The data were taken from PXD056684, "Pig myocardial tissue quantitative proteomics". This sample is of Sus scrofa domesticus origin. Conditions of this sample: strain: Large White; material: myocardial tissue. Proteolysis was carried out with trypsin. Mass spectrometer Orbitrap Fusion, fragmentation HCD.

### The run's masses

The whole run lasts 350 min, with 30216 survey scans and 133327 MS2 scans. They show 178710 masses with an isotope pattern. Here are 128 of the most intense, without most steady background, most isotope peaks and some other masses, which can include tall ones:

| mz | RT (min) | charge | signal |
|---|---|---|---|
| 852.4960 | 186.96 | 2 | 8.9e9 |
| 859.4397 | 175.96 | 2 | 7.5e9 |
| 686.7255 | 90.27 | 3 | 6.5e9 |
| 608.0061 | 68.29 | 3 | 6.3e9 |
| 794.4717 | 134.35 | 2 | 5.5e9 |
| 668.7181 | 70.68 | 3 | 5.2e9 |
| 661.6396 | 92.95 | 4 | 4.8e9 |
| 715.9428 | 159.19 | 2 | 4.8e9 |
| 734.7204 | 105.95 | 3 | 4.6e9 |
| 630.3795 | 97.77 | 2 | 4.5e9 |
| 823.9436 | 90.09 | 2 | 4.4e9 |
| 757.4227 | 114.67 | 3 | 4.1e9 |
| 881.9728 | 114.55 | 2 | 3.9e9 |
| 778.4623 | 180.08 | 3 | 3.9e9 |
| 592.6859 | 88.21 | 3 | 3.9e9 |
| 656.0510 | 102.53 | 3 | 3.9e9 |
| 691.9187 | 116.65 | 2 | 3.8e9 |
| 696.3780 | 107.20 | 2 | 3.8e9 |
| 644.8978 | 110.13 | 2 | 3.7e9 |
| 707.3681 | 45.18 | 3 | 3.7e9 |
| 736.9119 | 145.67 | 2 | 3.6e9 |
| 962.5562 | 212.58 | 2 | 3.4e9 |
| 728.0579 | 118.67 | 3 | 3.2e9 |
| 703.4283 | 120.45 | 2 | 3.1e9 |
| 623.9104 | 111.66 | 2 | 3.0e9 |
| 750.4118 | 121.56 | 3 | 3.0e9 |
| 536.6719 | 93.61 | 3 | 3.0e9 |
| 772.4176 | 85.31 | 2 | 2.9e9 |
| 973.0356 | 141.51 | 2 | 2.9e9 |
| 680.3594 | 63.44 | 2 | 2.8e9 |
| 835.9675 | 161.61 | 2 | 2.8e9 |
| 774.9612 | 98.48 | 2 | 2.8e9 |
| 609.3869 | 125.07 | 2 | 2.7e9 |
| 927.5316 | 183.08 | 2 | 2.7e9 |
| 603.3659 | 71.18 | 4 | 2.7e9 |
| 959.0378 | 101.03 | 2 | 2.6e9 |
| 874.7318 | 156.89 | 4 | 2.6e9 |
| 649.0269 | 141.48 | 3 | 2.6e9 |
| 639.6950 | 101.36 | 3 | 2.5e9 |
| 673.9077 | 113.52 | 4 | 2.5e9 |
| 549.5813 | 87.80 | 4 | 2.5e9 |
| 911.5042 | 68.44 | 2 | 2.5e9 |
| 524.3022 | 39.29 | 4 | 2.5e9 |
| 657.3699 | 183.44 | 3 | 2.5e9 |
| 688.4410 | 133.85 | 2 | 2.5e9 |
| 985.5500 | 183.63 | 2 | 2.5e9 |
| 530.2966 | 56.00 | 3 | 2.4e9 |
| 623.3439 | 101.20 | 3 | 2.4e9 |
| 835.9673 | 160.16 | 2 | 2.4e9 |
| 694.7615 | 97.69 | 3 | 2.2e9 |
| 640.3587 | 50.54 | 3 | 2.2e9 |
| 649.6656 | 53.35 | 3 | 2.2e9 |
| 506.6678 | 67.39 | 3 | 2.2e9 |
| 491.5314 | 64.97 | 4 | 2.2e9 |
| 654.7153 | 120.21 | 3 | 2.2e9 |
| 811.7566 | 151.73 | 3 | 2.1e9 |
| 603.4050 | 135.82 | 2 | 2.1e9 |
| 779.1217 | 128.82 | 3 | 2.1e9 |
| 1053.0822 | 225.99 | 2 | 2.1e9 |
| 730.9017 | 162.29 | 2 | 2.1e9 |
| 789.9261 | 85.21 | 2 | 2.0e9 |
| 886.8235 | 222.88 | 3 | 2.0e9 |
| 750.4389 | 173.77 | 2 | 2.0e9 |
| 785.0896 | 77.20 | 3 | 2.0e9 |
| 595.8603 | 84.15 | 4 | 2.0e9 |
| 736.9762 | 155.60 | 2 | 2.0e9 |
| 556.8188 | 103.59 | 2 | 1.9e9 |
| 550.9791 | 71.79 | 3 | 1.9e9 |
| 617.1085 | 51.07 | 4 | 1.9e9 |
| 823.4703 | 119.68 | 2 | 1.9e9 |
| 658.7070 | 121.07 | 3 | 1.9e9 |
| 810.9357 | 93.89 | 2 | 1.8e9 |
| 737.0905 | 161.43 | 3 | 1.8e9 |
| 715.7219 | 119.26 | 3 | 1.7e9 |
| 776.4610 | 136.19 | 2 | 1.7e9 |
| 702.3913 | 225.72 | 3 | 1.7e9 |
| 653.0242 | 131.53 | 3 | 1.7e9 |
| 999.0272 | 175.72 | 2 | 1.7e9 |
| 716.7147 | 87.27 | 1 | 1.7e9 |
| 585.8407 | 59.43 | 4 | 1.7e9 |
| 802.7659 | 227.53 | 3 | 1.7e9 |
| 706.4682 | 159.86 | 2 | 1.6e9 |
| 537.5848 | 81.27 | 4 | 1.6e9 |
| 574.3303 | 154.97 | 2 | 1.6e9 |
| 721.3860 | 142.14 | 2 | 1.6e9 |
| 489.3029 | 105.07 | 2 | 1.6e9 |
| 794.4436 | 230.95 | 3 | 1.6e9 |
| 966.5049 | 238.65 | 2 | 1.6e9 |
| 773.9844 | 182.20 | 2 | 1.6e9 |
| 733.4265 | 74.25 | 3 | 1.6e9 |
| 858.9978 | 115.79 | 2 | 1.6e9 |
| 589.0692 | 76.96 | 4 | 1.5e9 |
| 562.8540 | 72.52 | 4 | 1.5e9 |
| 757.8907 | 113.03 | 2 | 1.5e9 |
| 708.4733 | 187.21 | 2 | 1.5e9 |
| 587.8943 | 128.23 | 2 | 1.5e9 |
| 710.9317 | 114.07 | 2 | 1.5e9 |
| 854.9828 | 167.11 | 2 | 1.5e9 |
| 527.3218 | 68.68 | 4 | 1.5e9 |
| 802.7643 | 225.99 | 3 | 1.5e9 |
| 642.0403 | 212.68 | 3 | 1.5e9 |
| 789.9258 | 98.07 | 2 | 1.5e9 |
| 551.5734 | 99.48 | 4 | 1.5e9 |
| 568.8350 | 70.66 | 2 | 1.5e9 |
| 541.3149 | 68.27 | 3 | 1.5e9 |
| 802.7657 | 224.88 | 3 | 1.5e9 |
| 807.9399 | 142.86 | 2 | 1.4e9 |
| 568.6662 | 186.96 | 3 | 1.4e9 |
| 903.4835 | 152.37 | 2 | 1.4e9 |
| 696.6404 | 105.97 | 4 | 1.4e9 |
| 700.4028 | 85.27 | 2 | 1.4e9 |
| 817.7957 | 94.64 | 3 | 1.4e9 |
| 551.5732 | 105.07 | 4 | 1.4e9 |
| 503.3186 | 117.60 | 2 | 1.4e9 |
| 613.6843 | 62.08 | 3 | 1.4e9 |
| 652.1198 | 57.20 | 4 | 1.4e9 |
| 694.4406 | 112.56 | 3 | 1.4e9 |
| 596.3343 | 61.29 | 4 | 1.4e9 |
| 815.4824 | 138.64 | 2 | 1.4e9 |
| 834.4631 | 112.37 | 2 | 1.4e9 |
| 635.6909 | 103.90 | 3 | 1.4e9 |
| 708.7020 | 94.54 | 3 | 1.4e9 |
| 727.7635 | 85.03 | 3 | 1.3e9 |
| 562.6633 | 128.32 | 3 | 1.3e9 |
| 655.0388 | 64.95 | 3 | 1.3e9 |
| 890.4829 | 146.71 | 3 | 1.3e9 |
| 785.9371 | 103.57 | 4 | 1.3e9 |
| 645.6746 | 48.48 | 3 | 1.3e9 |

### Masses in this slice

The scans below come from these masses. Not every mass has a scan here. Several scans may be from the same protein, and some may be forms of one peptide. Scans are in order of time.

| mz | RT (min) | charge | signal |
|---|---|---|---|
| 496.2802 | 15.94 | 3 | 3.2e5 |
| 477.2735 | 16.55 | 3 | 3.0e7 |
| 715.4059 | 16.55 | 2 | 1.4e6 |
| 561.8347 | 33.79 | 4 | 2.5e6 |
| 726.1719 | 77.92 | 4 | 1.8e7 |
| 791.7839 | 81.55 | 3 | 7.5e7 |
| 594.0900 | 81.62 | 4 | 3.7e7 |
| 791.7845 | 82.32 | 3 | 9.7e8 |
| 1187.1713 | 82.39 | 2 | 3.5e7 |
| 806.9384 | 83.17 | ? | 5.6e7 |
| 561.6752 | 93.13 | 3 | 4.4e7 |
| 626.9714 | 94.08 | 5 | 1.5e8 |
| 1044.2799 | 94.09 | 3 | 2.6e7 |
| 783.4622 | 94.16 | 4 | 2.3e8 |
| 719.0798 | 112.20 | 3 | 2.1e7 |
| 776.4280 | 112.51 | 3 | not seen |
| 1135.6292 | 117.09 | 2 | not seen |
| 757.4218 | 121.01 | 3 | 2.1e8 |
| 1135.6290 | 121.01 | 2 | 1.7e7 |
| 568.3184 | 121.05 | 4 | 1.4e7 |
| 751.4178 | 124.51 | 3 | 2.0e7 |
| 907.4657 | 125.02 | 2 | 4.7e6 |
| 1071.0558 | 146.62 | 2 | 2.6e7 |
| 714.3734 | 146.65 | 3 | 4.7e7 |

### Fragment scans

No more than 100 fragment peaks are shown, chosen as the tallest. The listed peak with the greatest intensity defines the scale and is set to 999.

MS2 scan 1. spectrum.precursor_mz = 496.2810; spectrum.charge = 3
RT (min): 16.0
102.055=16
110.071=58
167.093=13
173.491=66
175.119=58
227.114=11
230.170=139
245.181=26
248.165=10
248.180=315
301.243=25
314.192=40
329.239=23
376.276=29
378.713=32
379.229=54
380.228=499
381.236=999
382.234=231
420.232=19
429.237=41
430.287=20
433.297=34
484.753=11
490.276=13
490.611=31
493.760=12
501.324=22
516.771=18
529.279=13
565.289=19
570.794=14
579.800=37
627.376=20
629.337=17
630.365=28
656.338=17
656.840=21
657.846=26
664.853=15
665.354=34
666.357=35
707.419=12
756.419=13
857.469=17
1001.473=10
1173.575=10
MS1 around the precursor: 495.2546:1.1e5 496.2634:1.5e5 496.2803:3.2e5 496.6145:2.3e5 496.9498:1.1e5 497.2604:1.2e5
Matched peaks: 102.055 -> imm E, 110.071 -> imm H, 230.170 -> tag ion, 301.243 -> a1, 314.192 -> y3++, 329.239 -> b1, 376.276 -> y1, 378.713 -> y4++, 420.232 -> y5-H2O++, 429.237 -> y5++, 430.287 -> b2, 433.297 -> y2, 484.753 -> y6-H2O++, 490.276 -> precursor-H2O+++, 493.760 -> y6++, 501.324 -> b3, 529.279 -> y7++, 570.794 -> y8-H2O++, 579.800 -> y8++, 627.376 -> y3, 630.365 -> b4, 756.419 -> y4, 857.469 -> y5
Potential peptides:
1. [+229.1629]-VTAETEH[+57.0215]GK[+229.1629]	fairly confident, 90%

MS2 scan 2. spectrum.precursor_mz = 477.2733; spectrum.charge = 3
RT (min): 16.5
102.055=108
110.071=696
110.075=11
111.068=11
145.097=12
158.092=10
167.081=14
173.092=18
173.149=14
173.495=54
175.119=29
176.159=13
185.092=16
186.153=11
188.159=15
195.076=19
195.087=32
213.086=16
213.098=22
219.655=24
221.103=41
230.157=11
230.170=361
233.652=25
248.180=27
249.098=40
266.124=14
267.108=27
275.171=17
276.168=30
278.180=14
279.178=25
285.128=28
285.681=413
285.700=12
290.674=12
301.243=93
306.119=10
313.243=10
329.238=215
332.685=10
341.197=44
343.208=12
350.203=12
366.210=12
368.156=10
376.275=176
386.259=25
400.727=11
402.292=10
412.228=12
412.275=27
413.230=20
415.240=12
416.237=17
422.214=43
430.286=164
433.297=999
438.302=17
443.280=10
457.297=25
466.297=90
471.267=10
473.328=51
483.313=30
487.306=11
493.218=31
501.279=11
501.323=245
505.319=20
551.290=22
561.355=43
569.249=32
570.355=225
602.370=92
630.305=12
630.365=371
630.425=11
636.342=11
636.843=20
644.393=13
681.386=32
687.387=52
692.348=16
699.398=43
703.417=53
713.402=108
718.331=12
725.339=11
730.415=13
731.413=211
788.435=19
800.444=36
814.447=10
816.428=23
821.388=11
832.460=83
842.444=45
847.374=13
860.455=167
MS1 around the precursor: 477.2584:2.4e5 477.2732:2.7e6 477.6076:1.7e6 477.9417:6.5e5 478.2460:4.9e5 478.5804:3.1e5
Relative to scan 1, the neutral mass is about 57.02 Da lighter. Shared peaks include that scan's b1, b2, b3, b4, y1 and y2. Shifted by that mass, divided by the ion's charge: scan 1's y3 to 570.355, y3++ to 285.681, y4 to 699.398, y4++ to 350.203, y5 to 800.444.
Matched peaks: 102.055 -> imm E, 110.071 -> imm H, 145.097 -> internal TA-CO, 173.092 -> internal TA, 195.087 -> internal HG, 230.170 -> tag ion, 249.098 -> internal EH-H2O, 267.108 -> internal EH, 285.681 -> y3++, 301.243 -> a1, 329.238 -> b1, 341.197 -> y4-H2O++, 350.203 -> y4++, 368.156 -> internal TEH, 376.275 -> y1, 400.727 -> y5++, 402.292 -> a2, 412.275 -> b2-H2O, 430.286 -> b2, 433.297 -> y2, 471.267 -> precursor-H2O+++, 473.328 -> a3, 483.313 -> b3-H2O, 501.323 -> b3, 551.290 -> y8++, 570.355 -> y3, 602.370 -> a4, 630.365 -> b4, 681.386 -> y4-H2O, 699.398 -> y4, 703.417 -> a5, 713.402 -> b5-H2O, 731.413 -> b5, 800.444 -> y5, 832.460 -> a6, 842.444 -> b6-H2O, 860.455 -> b6
Potential peptides:
1. [+229.1629]-VTAETEHGK[+229.1629]	confident, 99%

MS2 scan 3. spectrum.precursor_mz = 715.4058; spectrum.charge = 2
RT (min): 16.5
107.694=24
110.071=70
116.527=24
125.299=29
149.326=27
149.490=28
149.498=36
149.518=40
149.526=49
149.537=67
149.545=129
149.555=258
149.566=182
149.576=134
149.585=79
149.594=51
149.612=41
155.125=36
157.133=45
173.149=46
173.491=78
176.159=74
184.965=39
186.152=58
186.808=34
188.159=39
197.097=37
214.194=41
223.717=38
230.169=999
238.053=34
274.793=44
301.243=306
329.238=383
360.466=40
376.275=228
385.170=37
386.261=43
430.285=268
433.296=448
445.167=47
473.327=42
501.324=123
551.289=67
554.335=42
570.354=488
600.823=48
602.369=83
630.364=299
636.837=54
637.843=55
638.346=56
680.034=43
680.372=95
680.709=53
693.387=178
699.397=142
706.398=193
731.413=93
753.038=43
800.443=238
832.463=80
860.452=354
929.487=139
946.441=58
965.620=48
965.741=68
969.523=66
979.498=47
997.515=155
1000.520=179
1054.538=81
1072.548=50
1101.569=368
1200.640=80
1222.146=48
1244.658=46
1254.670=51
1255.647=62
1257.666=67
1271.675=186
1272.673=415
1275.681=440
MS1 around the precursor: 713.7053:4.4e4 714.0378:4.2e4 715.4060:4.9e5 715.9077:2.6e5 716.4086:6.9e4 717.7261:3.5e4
The same neutral mass as scan 2, at another charge and at about the same time. The peaks in common include that scan's b5, b6, y1, y2, y3, y4, y5 and y8++.
Matched peaks: 110.071 -> imm H, 230.169 -> tag ion, 301.243 -> a1, 329.238 -> b1, 376.275 -> y1, 430.285 -> b2, 433.296 -> y2, 473.327 -> a3, 501.324 -> b3, 551.289 -> y8++, 570.354 -> y3, 602.369 -> a4, 630.364 -> b4, 699.397 -> y4, 706.398 -> precursor-H2O++, 731.413 -> b5, 800.443 -> y5, 832.463 -> a6, 860.452 -> b6, 929.487 -> y6, 969.523 -> a7, 979.498 -> b7-H2O, 997.515 -> b7, 1000.520 -> y7, 1054.538 -> b8, 1101.569 -> y8
Potential peptides:
1. [+229.1629]-VTAETEHGK[+229.1629]	confident, 99%

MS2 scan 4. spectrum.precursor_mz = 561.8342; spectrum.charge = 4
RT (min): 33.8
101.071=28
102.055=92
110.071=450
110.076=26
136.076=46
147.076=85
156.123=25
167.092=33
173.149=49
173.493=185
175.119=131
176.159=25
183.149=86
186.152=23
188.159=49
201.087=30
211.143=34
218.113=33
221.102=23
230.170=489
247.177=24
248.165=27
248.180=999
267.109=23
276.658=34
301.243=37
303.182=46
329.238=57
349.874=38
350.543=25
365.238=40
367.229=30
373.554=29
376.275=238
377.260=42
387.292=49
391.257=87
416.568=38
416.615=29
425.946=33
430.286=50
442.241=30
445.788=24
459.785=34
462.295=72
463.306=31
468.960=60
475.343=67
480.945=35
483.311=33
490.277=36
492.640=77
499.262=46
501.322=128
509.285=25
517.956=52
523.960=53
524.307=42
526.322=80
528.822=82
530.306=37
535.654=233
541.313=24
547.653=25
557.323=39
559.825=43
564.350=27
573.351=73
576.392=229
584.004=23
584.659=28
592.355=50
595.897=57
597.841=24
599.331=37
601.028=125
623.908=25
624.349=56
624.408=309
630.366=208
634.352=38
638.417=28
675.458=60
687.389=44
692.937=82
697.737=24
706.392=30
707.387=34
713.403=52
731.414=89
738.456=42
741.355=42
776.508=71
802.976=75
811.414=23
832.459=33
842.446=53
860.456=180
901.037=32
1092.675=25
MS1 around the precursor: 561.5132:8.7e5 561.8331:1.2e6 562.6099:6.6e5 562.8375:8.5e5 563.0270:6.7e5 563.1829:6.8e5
Matched peaks: -
Potential peptides: no peptide assigned

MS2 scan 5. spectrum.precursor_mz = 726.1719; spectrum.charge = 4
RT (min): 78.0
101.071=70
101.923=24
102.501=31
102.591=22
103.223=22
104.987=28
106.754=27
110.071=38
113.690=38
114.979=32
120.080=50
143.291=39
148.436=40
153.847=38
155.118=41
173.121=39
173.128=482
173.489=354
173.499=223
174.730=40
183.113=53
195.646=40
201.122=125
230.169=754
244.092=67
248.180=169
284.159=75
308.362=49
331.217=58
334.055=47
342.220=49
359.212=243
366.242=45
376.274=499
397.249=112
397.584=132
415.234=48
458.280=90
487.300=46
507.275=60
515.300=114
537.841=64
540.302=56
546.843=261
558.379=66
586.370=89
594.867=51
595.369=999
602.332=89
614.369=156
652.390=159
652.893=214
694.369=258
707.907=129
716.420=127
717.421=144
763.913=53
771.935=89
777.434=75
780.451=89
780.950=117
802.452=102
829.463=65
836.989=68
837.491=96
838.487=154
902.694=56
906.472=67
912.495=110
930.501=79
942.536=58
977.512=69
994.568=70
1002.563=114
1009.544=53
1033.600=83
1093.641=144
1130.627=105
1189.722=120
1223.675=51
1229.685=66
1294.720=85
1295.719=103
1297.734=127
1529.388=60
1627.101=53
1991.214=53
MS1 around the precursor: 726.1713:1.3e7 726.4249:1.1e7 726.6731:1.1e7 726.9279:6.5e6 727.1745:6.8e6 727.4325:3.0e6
Matched peaks: 101.071 -> imm Q, 120.080 -> imm F, 173.128 -> a2, 183.113 -> b2-H2O, 201.122 -> b2, 230.169 -> tag ion, 284.159 -> b3-H2O, 376.274 -> y1, 397.249 -> y6+++, 397.584 -> y6+++ isotope, 537.841 -> y5-H2O++, 546.843 -> y5++, 558.379 -> internal TVK[+229.1629], 586.370 -> internal VK[+229.1629]E, 595.369 -> y6++, 602.332 -> internal K[+229.1629]ED, 652.390 -> y7++, 652.893 -> y7++ isotope, 707.907 -> y8-NH3++, 716.420 -> y8++, 771.935 -> y9-NH3++, 780.451 -> y9++, 780.950 -> y9++ isotope, 836.989 -> y10++, 837.491 -> y10++ isotope, 1002.563 -> b7, 1130.627 -> b8, 1189.722 -> y6, 1229.685 -> b9
Potential peptides:
1. TVTVK[+229.1629]EDQVLQQNPPK[+229.1629]FDK[+229.1629]	confident, 99%

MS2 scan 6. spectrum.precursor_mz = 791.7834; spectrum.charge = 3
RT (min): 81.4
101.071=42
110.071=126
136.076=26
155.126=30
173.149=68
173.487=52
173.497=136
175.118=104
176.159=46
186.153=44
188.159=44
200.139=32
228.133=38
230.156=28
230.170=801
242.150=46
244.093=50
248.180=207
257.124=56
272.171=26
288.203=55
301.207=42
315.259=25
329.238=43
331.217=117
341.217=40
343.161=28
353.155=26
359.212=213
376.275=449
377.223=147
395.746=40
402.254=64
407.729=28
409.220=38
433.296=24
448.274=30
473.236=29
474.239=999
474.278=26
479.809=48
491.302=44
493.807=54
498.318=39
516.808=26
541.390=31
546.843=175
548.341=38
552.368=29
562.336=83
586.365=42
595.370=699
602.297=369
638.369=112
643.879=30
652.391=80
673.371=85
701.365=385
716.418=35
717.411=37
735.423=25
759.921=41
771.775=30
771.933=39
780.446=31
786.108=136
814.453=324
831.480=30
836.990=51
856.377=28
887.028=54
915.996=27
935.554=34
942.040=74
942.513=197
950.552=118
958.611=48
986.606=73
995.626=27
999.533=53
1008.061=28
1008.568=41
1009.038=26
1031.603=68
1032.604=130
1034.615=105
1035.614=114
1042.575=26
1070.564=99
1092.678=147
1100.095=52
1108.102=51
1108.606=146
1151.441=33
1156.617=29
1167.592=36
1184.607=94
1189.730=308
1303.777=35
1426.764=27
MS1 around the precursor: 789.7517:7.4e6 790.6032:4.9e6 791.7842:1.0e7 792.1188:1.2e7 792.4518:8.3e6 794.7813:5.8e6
Compared with scan 5, the neutral mass is about 528.33 Da lighter. The peaks in common include scan 5's y1, y5++, y6, y6++, y7++, y8++, y9++ and y10++. Shifted by that mass: that scan's b7 to 474.239 (b2 here), b8 to 602.297 (b3 here), b9 to 701.365 (b4 here).
Matched peaks: 101.071 -> imm Q, 200.139 -> internal QV-CO, 228.133 -> internal QV, 230.170 -> tag ion, 242.150 -> internal LQ, 244.093 -> internal DQ, 257.124 -> internal QQ, 331.217 -> a1, 341.217 -> internal QVL, 343.161 -> internal DQV, 359.212 -> b1, 376.275 -> y1, 474.239 -> b2, 474.278 -> y2-NH3, 491.302 -> y2, 498.318 -> y4++, 546.843 -> y5++, 552.368 -> internal PPK[+229.1629], 586.365 -> y6-H2O++, 595.370 -> y6++, 602.297 -> b3, 638.369 -> y3, 643.879 -> y7-NH3++, 652.391 -> y7++, 673.371 -> a4, 701.365 -> b4, 716.418 -> y8++, 717.411 -> internal PK[+229.1629]FD, 771.933 -> y9-NH3++, 780.446 -> y9++, 786.108 -> precursor-NH3+++, 814.453 -> b5, 836.990 -> y10++, 942.513 -> b6, 950.552 -> y12++, 995.626 -> y4, 999.533 -> b13++, 1008.061 -> y13++, 1008.568 -> y13++ isotope, 1042.575 -> a7, 1070.564 -> b7, 1092.678 -> y5, 1156.617 -> a8, 1167.592 -> b8-NH3, 1184.607 -> b8, 1189.730 -> y6, 1303.777 -> y7
Potential peptides:
1. [+229.1629]-EDQVLQQNPPK[+229.1629]FDK[+229.1629]	confident, 99%

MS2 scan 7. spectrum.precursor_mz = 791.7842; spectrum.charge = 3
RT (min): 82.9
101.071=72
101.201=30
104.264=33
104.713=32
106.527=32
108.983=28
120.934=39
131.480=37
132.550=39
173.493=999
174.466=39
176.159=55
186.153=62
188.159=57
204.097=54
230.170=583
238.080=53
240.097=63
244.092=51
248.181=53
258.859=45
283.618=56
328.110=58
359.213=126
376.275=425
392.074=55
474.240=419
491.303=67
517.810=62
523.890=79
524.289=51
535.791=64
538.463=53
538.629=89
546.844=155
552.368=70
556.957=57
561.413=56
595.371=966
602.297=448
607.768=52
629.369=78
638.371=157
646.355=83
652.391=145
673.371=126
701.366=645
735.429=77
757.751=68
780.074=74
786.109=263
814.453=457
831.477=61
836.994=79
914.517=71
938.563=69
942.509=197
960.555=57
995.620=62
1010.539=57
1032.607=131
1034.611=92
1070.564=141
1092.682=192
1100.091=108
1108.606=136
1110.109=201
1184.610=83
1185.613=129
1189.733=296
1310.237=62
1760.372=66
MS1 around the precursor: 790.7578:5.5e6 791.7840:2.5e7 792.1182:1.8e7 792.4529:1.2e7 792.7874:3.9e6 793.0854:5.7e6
The same precursor as scan 6. Recurring here: scan 6's y3, y4, y5, y5++, y6, y6++, y7++ and y10++.
Matched peaks: 101.071 -> imm Q, 230.170 -> tag ion, 244.092 -> internal DQ, 359.213 -> b1, 376.275 -> y1, 474.240 -> b2, 491.303 -> y2, 546.844 -> y5++, 552.368 -> internal PPK[+229.1629], 595.371 -> y6++, 602.297 -> b3, 638.371 -> y3, 652.391 -> y7++, 673.371 -> a4, 701.366 -> b4, 786.109 -> precursor-NH3+++, 814.453 -> b5, 836.994 -> y10++, 914.517 -> a6, 942.509 -> b6, 995.620 -> y4, 1070.564 -> b7, 1092.682 -> y5, 1184.610 -> b8, 1189.733 -> y6
Potential peptides:
1. [+229.1629]-EDQVLQQNPPK[+229.1629]FDK[+229.1629]	confident, 99%

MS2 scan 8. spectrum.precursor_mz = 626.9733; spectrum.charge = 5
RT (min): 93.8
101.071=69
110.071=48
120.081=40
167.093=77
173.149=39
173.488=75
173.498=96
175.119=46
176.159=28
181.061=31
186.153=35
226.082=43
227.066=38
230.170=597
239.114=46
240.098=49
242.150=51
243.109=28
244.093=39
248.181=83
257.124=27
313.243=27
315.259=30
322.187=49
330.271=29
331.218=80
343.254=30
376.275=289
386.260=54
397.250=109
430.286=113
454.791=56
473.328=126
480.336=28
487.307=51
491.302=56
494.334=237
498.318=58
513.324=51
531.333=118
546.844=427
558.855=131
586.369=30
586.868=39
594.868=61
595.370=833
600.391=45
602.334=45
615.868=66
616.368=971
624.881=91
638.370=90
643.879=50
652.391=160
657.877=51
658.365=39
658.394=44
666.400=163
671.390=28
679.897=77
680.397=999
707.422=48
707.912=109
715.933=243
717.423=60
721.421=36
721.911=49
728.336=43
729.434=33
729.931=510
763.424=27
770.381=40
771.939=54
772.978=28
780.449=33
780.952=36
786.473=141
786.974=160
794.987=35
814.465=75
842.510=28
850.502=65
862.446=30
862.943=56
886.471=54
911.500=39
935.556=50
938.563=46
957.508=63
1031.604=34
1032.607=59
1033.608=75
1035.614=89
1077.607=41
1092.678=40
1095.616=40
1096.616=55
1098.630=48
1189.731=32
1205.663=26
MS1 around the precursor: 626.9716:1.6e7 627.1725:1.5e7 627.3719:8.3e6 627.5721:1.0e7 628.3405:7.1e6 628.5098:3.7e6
Against scan 5, the neutral mass is about 229.17 Da heavier. The peaks in common include that scan's y1, y5++, y6, y6++, y6+++, y7++ and y9++. Shifted by that mass: that scan's b2 to 430.286.
Matched peaks: 101.071 -> imm Q, 120.081 -> imm F, 230.170 -> tag ion, 242.150 -> internal LQ, 243.109 -> internal QN, 244.093 -> internal DQ, 257.124 -> internal QQ, 331.218 -> b1, 376.275 -> y1, 397.250 -> y6+++, 430.286 -> b2, 487.307 -> internal K[+229.1629]E, 491.302 -> y2, 494.334 -> b5++, 498.318 -> y4++, 513.324 -> b3-H2O, 531.333 -> b3, 546.844 -> y5++, 558.855 -> b6++, 586.369 -> y6-H2O++, 586.868 -> y6-H2O++ isotope, 595.370 -> y6++, 602.334 -> internal K[+229.1629]ED, 616.368 -> b7++, 638.370 -> y3, 643.879 -> y7-NH3++, 652.391 -> y7++, 671.390 -> b8-H2O++, 680.397 -> b8++, 707.422 -> y8-H2O++, 707.912 -> y8-NH3++, 721.421 -> b9-NH3++, 729.931 -> b9++, 771.939 -> y9-NH3++, 780.449 -> y9++, 780.952 -> y9++ isotope, 786.473 -> b10++, 786.974 -> b10++ isotope, 814.465 -> internal PPK[+229.1629]FD, 850.502 -> b11++, 1092.678 -> y5, 1189.731 -> y6
Potential peptides:
1. [+229.1629]-TVTVK[+229.1629]EDQVLQQNPPK[+229.1629]FDK[+229.1629]	confident, 99%

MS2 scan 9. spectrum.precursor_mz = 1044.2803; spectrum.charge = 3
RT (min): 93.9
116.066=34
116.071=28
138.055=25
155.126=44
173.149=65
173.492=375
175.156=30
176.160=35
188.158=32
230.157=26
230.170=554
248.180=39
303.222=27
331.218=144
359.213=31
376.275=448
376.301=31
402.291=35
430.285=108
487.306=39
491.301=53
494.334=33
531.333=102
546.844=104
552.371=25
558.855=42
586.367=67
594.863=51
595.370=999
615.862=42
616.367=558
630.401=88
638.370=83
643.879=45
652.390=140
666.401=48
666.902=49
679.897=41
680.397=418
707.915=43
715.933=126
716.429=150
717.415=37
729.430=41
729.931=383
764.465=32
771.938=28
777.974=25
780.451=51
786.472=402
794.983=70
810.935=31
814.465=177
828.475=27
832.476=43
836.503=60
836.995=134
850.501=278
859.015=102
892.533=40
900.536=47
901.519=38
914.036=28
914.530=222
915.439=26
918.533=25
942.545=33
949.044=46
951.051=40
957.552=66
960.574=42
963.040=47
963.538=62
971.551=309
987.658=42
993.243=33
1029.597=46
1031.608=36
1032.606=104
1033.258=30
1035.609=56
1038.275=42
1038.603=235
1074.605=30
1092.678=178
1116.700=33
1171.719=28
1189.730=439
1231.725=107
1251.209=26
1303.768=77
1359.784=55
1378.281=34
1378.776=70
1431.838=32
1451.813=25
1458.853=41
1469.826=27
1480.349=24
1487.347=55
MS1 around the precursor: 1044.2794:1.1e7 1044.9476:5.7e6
Same neutral mass as scan 8, at another charge and at about the same time. The peaks in common include scan 8's y2, y3, y5, y5++, y6, y6++, y7++ and y9++.
Matched peaks: 230.170 -> tag ion, 303.222 -> a1, 331.218 -> b1, 376.275 -> y1, 402.291 -> a2, 430.285 -> b2, 487.306 -> internal K[+229.1629]E, 491.301 -> y2, 494.334 -> b5++, 531.333 -> b3, 546.844 -> y5++, 552.371 -> internal PPK[+229.1629], 558.855 -> b6++, 586.367 -> y6-H2O++, 595.370 -> y6++, 616.367 -> b7++, 630.401 -> b4, 638.370 -> y3, 643.879 -> y7-NH3++, 652.390 -> y7++, 680.397 -> b8++, 717.415 -> internal PK[+229.1629]FD, 729.931 -> b9++, 771.938 -> y9-NH3++, 780.451 -> y9++, 786.472 -> b10++, 814.465 -> internal PPK[+229.1629]FD, 828.475 -> y10-NH3++, 836.995 -> y10++, 850.501 -> b11++, 914.530 -> b12++, 963.040 -> b13-NH3++, 963.538 -> b13-NH3++ isotope, 971.551 -> b13++, 987.658 -> b5, 1038.275 -> precursor-H2O+++, 1038.603 -> precursor-NH3+++, 1092.678 -> y5, 1116.700 -> b6, 1171.719 -> y6-H2O, 1189.730 -> y6, 1231.725 -> b7, 1251.209 -> y15++, 1303.768 -> y7, 1359.784 -> b8, 1378.281 -> b18++, 1378.776 -> b18++ isotope, 1431.838 -> y8, 1458.853 -> b9
Potential peptides:
1. [+229.1629]-TVTVK[+229.1629]EDQVLQQNPPK[+229.1629]FDK[+229.1629]	confident, 99%

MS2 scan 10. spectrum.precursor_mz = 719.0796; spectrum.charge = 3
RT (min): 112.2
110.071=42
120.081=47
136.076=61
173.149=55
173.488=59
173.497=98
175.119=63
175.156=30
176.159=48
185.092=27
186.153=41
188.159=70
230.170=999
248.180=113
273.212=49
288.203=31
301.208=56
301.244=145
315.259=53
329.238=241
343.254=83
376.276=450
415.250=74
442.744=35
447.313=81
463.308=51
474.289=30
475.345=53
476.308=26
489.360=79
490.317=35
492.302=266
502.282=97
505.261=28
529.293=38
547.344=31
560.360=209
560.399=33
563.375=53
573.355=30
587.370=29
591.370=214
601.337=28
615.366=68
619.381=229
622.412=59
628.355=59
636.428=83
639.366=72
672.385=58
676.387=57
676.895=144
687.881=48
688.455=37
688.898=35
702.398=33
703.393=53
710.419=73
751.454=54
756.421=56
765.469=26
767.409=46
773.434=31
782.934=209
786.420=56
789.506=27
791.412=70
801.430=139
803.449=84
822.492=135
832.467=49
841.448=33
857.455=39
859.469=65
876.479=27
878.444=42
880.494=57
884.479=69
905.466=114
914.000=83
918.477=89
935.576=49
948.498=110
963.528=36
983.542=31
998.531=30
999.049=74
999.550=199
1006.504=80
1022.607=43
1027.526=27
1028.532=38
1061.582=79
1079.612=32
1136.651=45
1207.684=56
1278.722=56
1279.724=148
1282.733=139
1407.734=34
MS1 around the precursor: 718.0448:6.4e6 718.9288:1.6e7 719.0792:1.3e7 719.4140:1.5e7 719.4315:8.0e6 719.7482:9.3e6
Matched peaks: 120.081 -> imm F, 136.076 -> imm Y, 230.170 -> tag ion, 301.244 -> a1, 329.238 -> b1, 376.276 -> y1, 474.289 -> b2-H2O, 475.345 -> y2, 492.302 -> b2, 563.375 -> a3, 573.355 -> b3-H2O, 591.370 -> b3, 619.381 -> y6++, 622.412 -> y3, 676.895 -> y7++, 751.454 -> y4, 767.409 -> b9++, 782.934 -> y9++, 803.449 -> b5, 832.467 -> y10++, 880.494 -> y5, 914.000 -> y11++, 918.477 -> b6
Potential peptides:
1. [+229.1629]-VYVPDDK[+229.1629]EEFVK[+229.1629]	confident, 99%

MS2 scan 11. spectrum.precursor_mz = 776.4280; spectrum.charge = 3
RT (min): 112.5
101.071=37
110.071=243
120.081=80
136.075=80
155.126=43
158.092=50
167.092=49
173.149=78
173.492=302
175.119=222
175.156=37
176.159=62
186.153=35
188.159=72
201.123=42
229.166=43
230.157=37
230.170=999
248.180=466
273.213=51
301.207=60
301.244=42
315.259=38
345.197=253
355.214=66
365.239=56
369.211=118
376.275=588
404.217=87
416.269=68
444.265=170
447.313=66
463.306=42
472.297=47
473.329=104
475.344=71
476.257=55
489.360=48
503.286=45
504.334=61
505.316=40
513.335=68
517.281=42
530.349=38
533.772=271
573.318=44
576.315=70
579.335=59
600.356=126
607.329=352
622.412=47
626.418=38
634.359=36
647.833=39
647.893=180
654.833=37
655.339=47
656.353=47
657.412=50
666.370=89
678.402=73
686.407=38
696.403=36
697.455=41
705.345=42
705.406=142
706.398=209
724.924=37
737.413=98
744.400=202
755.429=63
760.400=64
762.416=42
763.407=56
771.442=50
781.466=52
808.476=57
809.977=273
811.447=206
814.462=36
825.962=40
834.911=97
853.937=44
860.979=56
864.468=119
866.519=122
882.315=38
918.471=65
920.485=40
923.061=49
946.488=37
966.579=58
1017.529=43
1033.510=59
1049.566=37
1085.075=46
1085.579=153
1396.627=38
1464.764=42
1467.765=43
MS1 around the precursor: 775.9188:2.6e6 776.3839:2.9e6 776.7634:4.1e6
Compared with scan 10, the neutral mass is about 172.05 Da heavier. The peaks in common include scan 10's y1, y2 and y3. Moved by the same mass, divided by the ion's charge: that scan's y6++ to 705.406 (y7++ here).
Matched peaks: 120.081 -> imm F, 136.075 -> imm Y, 230.170 -> tag ion, 345.197 -> b1, 376.275 -> y1, 416.269 -> a2, 444.265 -> b2, 475.344 -> y2, 579.335 -> a3, 607.329 -> b3, 622.412 -> y3, 647.893 -> y6++, 678.402 -> a4, 696.403 -> y7-H2O++, 705.406 -> y7++, 706.398 -> b4, 760.400 -> b9++, 808.476 -> y4, 811.447 -> y9++, 860.979 -> y10++, 918.471 -> b6, 920.485 -> y5-NH3, 1033.510 -> b7
Potential peptides:
1. [+229.1629]-DVYVPDDK[+229.1629]EE[+57.0215]FVK[+229.1629]	fairly confident, 90%

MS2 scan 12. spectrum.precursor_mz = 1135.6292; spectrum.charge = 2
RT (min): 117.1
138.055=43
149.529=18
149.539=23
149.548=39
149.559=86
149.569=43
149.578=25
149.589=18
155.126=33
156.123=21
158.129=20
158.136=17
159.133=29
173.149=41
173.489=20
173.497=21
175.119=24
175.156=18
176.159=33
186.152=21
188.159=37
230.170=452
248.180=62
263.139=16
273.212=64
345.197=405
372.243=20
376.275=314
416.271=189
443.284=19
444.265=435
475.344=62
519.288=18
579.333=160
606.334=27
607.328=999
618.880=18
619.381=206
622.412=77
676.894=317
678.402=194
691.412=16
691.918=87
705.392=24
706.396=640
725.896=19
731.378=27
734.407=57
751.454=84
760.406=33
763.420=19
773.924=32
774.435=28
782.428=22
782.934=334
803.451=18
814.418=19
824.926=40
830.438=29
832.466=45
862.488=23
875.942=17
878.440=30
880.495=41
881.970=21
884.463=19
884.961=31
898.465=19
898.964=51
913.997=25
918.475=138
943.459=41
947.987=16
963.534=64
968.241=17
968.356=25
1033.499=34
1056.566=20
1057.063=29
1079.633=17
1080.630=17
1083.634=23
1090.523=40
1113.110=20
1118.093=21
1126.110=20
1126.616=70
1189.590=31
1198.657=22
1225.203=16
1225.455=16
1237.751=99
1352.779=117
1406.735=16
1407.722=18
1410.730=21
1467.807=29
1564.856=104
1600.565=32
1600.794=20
Compared with scan 11, this peptide measures about 57.02 Da lighter. The peaks in common include that scan's b3, b4, b6, b7, b9++, y1, y2 and y3. Shifted by that mass, divided by the ion's charge: that scan's y4 to 751.454, y6++ to 619.381, y7++ to 676.894, y9++ to 782.934, y10++ to 832.466.
Matched peaks: 230.170 -> tag ion, 263.139 -> internal VY, 345.197 -> b1, 376.275 -> y1, 416.271 -> a2, 444.265 -> b2, 475.344 -> y2, 579.333 -> a3, 607.328 -> b3, 619.381 -> y6++, 622.412 -> y3, 676.894 -> y7++, 678.402 -> a4, 706.396 -> b4, 725.896 -> y8-NH3++, 731.378 -> internal DK[+229.1629]EE, 734.407 -> y8++, 751.454 -> y4, 760.406 -> b9++, 763.420 -> internal K[+229.1629]EEF, 773.924 -> y9-H2O++, 782.934 -> y9++, 803.451 -> b5, 814.418 -> internal PDDK[+229.1629]E, 824.926 -> b10++, 832.466 -> y10++, 862.488 -> y5-H2O, 880.495 -> y5, 898.465 -> b11++, 913.997 -> y11++, 918.475 -> b6, 943.459 -> internal PDDK[+229.1629]EE, 947.987 -> b12++, 963.534 -> y12++, 1033.499 -> b7, 1126.616 -> precursor-H2O++, 1237.751 -> y6, 1352.779 -> y7, 1467.807 -> y8, 1564.856 -> y9
Potential peptides:
1. [+229.1629]-DVYVPDDK[+229.1629]EEFVK[+229.1629]	confident, 99%

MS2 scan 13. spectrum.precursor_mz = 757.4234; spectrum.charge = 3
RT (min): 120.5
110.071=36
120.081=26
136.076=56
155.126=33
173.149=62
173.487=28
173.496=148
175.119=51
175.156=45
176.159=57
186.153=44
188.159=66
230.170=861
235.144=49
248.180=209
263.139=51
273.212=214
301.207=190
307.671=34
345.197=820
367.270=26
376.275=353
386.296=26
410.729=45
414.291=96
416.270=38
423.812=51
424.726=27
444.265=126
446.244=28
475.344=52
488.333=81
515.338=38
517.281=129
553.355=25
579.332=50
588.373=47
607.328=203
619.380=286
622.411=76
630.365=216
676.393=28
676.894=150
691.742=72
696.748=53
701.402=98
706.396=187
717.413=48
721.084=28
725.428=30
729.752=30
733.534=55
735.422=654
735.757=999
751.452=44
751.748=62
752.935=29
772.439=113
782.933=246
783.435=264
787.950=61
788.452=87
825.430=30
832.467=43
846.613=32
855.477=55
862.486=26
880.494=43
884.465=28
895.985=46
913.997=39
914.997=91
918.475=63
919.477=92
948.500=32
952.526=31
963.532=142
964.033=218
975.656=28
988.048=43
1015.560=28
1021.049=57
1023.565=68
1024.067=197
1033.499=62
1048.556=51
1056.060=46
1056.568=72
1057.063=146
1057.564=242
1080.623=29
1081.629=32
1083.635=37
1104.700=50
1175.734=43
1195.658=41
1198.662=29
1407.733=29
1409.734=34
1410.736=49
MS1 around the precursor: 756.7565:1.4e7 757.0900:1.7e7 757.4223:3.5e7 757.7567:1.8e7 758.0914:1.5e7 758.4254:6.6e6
Same neutral mass as scan 12, in a different charge state, but 3 min later. Recurring here: that scan's y4, y5, y6++, y7++, y9++, y10++, y11++ and y12++.
Matched peaks: 120.081 -> imm F, 136.076 -> imm Y, 230.170 -> tag ion, 345.197 -> b1, 376.275 -> y1, 416.270 -> a2, 444.265 -> b2, 475.344 -> y2, 579.332 -> a3, 607.328 -> b3, 619.380 -> y6++, 622.411 -> y3, 676.894 -> y7++, 706.396 -> b4, 751.452 -> y4, 751.748 -> precursor-NH3+++, 782.933 -> y9++, 783.435 -> y9++ isotope, 832.467 -> y10++, 862.486 -> y5-H2O, 880.494 -> y5, 913.997 -> y11++, 918.475 -> b6, 963.532 -> y12++, 964.033 -> y12++ isotope, 1033.499 -> b7
Potential peptides:
1. [+229.1629]-DVYVPDDK[+229.1629]EEFVK[+229.1629]	confident, 99%

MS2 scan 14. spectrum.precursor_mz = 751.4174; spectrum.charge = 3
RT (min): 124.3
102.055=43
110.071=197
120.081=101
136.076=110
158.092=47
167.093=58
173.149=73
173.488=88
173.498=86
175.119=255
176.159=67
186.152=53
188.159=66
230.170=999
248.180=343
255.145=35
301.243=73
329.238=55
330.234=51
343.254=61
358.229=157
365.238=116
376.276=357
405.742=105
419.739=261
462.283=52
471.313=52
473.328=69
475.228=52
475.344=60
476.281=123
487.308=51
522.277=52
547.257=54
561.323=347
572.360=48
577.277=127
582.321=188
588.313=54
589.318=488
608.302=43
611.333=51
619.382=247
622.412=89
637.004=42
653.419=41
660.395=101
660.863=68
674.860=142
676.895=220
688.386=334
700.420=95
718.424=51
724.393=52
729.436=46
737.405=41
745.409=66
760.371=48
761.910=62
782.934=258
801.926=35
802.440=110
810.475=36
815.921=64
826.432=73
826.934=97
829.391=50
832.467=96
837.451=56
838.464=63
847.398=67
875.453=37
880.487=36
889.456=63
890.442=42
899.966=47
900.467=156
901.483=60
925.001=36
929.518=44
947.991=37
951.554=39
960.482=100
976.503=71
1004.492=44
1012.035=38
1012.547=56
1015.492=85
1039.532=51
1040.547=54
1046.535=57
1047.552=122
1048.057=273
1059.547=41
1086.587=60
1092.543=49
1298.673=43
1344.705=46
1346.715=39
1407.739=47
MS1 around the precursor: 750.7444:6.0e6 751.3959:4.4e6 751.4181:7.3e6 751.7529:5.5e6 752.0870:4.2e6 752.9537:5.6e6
Compared with scan 12, this peptide measures about 18.01 Da lighter. Recurring here: that scan's y1, y2, y3, y6++, y7++, y9++ and y10++. Moved by the same mass, divided by the ion's charge: scan 12's b3 to 589.318, b4 to 688.386, b6 to 900.467, b7 to 1015.492, b10++ to 815.921.
Matched peaks: 102.055 -> imm E, 120.081 -> imm F, 136.076 -> imm Y, 230.170 -> tag ion, 376.276 -> y1, 475.344 -> y2, 561.323 -> a3, 589.318 -> b3, 619.382 -> y6++, 622.412 -> y3, 660.395 -> a4, 676.895 -> y7++, 688.386 -> b4, 745.409 -> precursor-H2O+++, 782.934 -> y9++, 815.921 -> b10++, 832.467 -> y10++, 889.456 -> b11++, 900.467 -> b6, 1015.492 -> b7
Potential peptides:
1. [+229.1629]-D[-18.0106]VYVPDDK[+229.1629]EEFVK[+229.1629]	fairly confident, 85%

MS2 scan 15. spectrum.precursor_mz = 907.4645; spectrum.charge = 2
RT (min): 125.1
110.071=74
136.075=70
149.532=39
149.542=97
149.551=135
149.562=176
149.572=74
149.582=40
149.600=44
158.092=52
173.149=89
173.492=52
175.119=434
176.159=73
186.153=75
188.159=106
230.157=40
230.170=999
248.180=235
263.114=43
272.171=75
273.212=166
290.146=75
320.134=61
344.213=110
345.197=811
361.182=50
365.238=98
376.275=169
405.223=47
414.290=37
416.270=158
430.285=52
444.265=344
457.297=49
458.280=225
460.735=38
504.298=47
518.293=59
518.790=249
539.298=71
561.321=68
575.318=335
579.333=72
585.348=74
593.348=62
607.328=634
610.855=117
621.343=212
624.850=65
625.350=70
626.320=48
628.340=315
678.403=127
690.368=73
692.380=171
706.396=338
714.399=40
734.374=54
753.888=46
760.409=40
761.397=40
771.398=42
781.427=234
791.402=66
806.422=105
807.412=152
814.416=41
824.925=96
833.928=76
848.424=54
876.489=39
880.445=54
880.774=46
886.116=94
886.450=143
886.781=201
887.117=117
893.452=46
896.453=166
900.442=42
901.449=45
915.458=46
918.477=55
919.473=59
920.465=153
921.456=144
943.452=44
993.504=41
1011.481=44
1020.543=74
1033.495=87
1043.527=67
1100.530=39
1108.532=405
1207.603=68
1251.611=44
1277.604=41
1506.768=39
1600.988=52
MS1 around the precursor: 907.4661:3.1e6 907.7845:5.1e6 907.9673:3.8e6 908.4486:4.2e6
Relative to scan 12, the neutral mass is about 456.33 Da lighter. Recurring here: scan 12's b1, b2, b3, b4, b6, b7, b9++ and b10++. Moved by the same mass: that scan's y6 to 781.427 (y4 here), y7 to 896.453 (y5 here), y8 to 1011.481 (y6 here), y9 to 1108.532 (y7 here).
Matched peaks: 136.075 -> imm Y, 230.170 -> tag ion, 345.197 -> b1, 416.270 -> a2, 444.265 -> b2, 579.333 -> a3, 607.328 -> b3, 678.403 -> a4, 706.396 -> b4, 760.409 -> b9++, 781.427 -> y4, 814.416 -> internal PDDK[+229.1629]E, 824.925 -> b10++, 896.453 -> y5, 918.477 -> b6, 919.473 -> b6 isotope, 943.452 -> internal PDDK[+229.1629]EE, 1011.481 -> y6, 1033.495 -> b7, 1108.532 -> y7, 1207.603 -> y8
Potential peptides:
1. [+229.1629]-DVYVPDDK[+229.1629]EEF	confident, 99%

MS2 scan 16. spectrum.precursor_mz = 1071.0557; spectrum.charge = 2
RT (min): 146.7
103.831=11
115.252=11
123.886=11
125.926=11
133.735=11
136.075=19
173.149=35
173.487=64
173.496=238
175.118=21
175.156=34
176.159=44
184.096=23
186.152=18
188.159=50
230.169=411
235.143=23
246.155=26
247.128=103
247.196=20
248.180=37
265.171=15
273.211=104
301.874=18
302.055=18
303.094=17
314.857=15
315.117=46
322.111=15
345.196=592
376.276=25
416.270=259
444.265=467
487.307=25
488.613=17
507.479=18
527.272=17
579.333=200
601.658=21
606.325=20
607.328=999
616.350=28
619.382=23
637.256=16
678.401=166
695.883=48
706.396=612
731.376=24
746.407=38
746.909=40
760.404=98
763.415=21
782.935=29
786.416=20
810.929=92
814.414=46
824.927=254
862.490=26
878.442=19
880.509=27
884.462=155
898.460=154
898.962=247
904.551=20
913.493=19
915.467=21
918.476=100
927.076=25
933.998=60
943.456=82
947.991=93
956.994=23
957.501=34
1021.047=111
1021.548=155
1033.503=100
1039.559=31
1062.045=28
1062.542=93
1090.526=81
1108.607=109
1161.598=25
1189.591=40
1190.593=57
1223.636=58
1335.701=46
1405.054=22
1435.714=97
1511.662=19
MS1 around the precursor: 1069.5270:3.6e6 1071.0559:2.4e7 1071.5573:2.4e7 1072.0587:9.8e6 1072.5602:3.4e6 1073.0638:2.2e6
Against scan 12, the neutral mass is about 129.15 Da lighter. Shared peaks include scan 12's b1, b2, b3, b4, b6, b7 and y1. Shifted by that mass, divided by the ion's charge: that scan's y6 to 1108.607, y7 to 1223.636, y9 to 1435.714, y12++ to 898.962.
Matched peaks: 136.075 -> imm Y, 230.169 -> tag ion, 345.196 -> b1, 376.276 -> y1, 416.270 -> a2, 444.265 -> b2, 579.333 -> a3, 607.328 -> b3, 678.401 -> a4, 706.396 -> b4, 862.490 -> y5-H2O, 898.962 -> y12++, 918.476 -> b6, 1033.503 -> b7, 1062.045 -> precursor-H2O++, 1062.542 -> precursor-NH3++, 1108.607 -> y6, 1223.636 -> y7, 1435.714 -> y9
Potential peptides:
1. [+229.1629]-DVYVPDDK[+100.0160]EEFVK[+229.1629]	fairly confident, 85%

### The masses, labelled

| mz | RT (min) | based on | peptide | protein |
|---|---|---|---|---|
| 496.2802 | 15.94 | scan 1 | [+229.1629]-VTAETEH[+57.0215]GK[+229.1629] | MYH7 |
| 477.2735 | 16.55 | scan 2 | [+229.1629]-VTAETEHGK[+229.1629] | MYH7 |
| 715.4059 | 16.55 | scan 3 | [+229.1629]-VTAETEHGK[+229.1629] | MYH7 |
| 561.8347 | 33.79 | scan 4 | unknown | - |
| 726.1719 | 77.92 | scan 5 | TVTVK[+229.1629]EDQVLQQNPPK[+229.1629]FDK[+229.1629] | MYH7 |
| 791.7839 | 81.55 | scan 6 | [+229.1629]-EDQVLQQNPPK[+229.1629]FDK[+229.1629] | MYH7 |
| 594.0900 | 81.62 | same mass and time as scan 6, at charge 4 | [+229.1629]-EDQVLQQNPPK[+229.1629]FDK[+229.1629] | MYH7 |
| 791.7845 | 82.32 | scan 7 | [+229.1629]-EDQVLQQNPPK[+229.1629]FDK[+229.1629] | MYH7 |
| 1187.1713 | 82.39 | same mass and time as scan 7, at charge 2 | [+229.1629]-EDQVLQQNPPK[+229.1629]FDK[+229.1629] | MYH7 |
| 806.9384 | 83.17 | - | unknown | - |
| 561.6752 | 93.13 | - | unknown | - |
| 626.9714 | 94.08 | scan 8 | [+229.1629]-TVTVK[+229.1629]EDQVLQQNPPK[+229.1629]FDK[+229.1629] | MYH7 |
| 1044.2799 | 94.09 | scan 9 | [+229.1629]-TVTVK[+229.1629]EDQVLQQNPPK[+229.1629]FDK[+229.1629] | MYH7 |
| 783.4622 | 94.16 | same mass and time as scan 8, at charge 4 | [+229.1629]-TVTVK[+229.1629]EDQVLQQNPPK[+229.1629]FDK[+229.1629] | MYH7 |
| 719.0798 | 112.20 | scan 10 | [+229.1629]-VYVPDDK[+229.1629]EEFVK[+229.1629] | MYH7 |
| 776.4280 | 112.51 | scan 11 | [+229.1629]-DVYVPDDK[+229.1629]EE[+57.0215]FVK[+229.1629] | MYH7 |
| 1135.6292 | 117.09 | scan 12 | [+229.1629]-DVYVPDDK[+229.1629]EEFVK[+229.1629] | MYH7 |
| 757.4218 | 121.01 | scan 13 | [+229.1629]-DVYVPDDK[+229.1629]EEFVK[+229.1629] | MYH7 |
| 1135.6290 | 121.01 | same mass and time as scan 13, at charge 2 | [+229.1629]-DVYVPDDK[+229.1629]EEFVK[+229.1629] | MYH7 |
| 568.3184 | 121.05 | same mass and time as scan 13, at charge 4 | [+229.1629]-DVYVPDDK[+229.1629]EEFVK[+229.1629] | MYH7 |
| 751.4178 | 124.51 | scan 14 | [+229.1629]-D[-18.0106]VYVPDDK[+229.1629]EEFVK[+229.1629] | MYH7 |
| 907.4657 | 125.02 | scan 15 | [+229.1629]-DVYVPDDK[+229.1629]EEF | MYH7 |
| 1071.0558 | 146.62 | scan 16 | [+229.1629]-DVYVPDDK[+100.0160]EEFVK[+229.1629] | MYH7 |
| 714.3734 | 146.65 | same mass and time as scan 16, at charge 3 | [+229.1629]-DVYVPDDK[+100.0160]EEFVK[+229.1629] | MYH7 |

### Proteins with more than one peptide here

- Scans 1, 2, 3, 5, 6, 7, 8, 9, 10, 11, 12, 13, 14, 15 and 16: 6 peptides of Myosin-7 (MYH7, P79293). These scans cover residues 36-48 and 59-86 of its 1935 residues.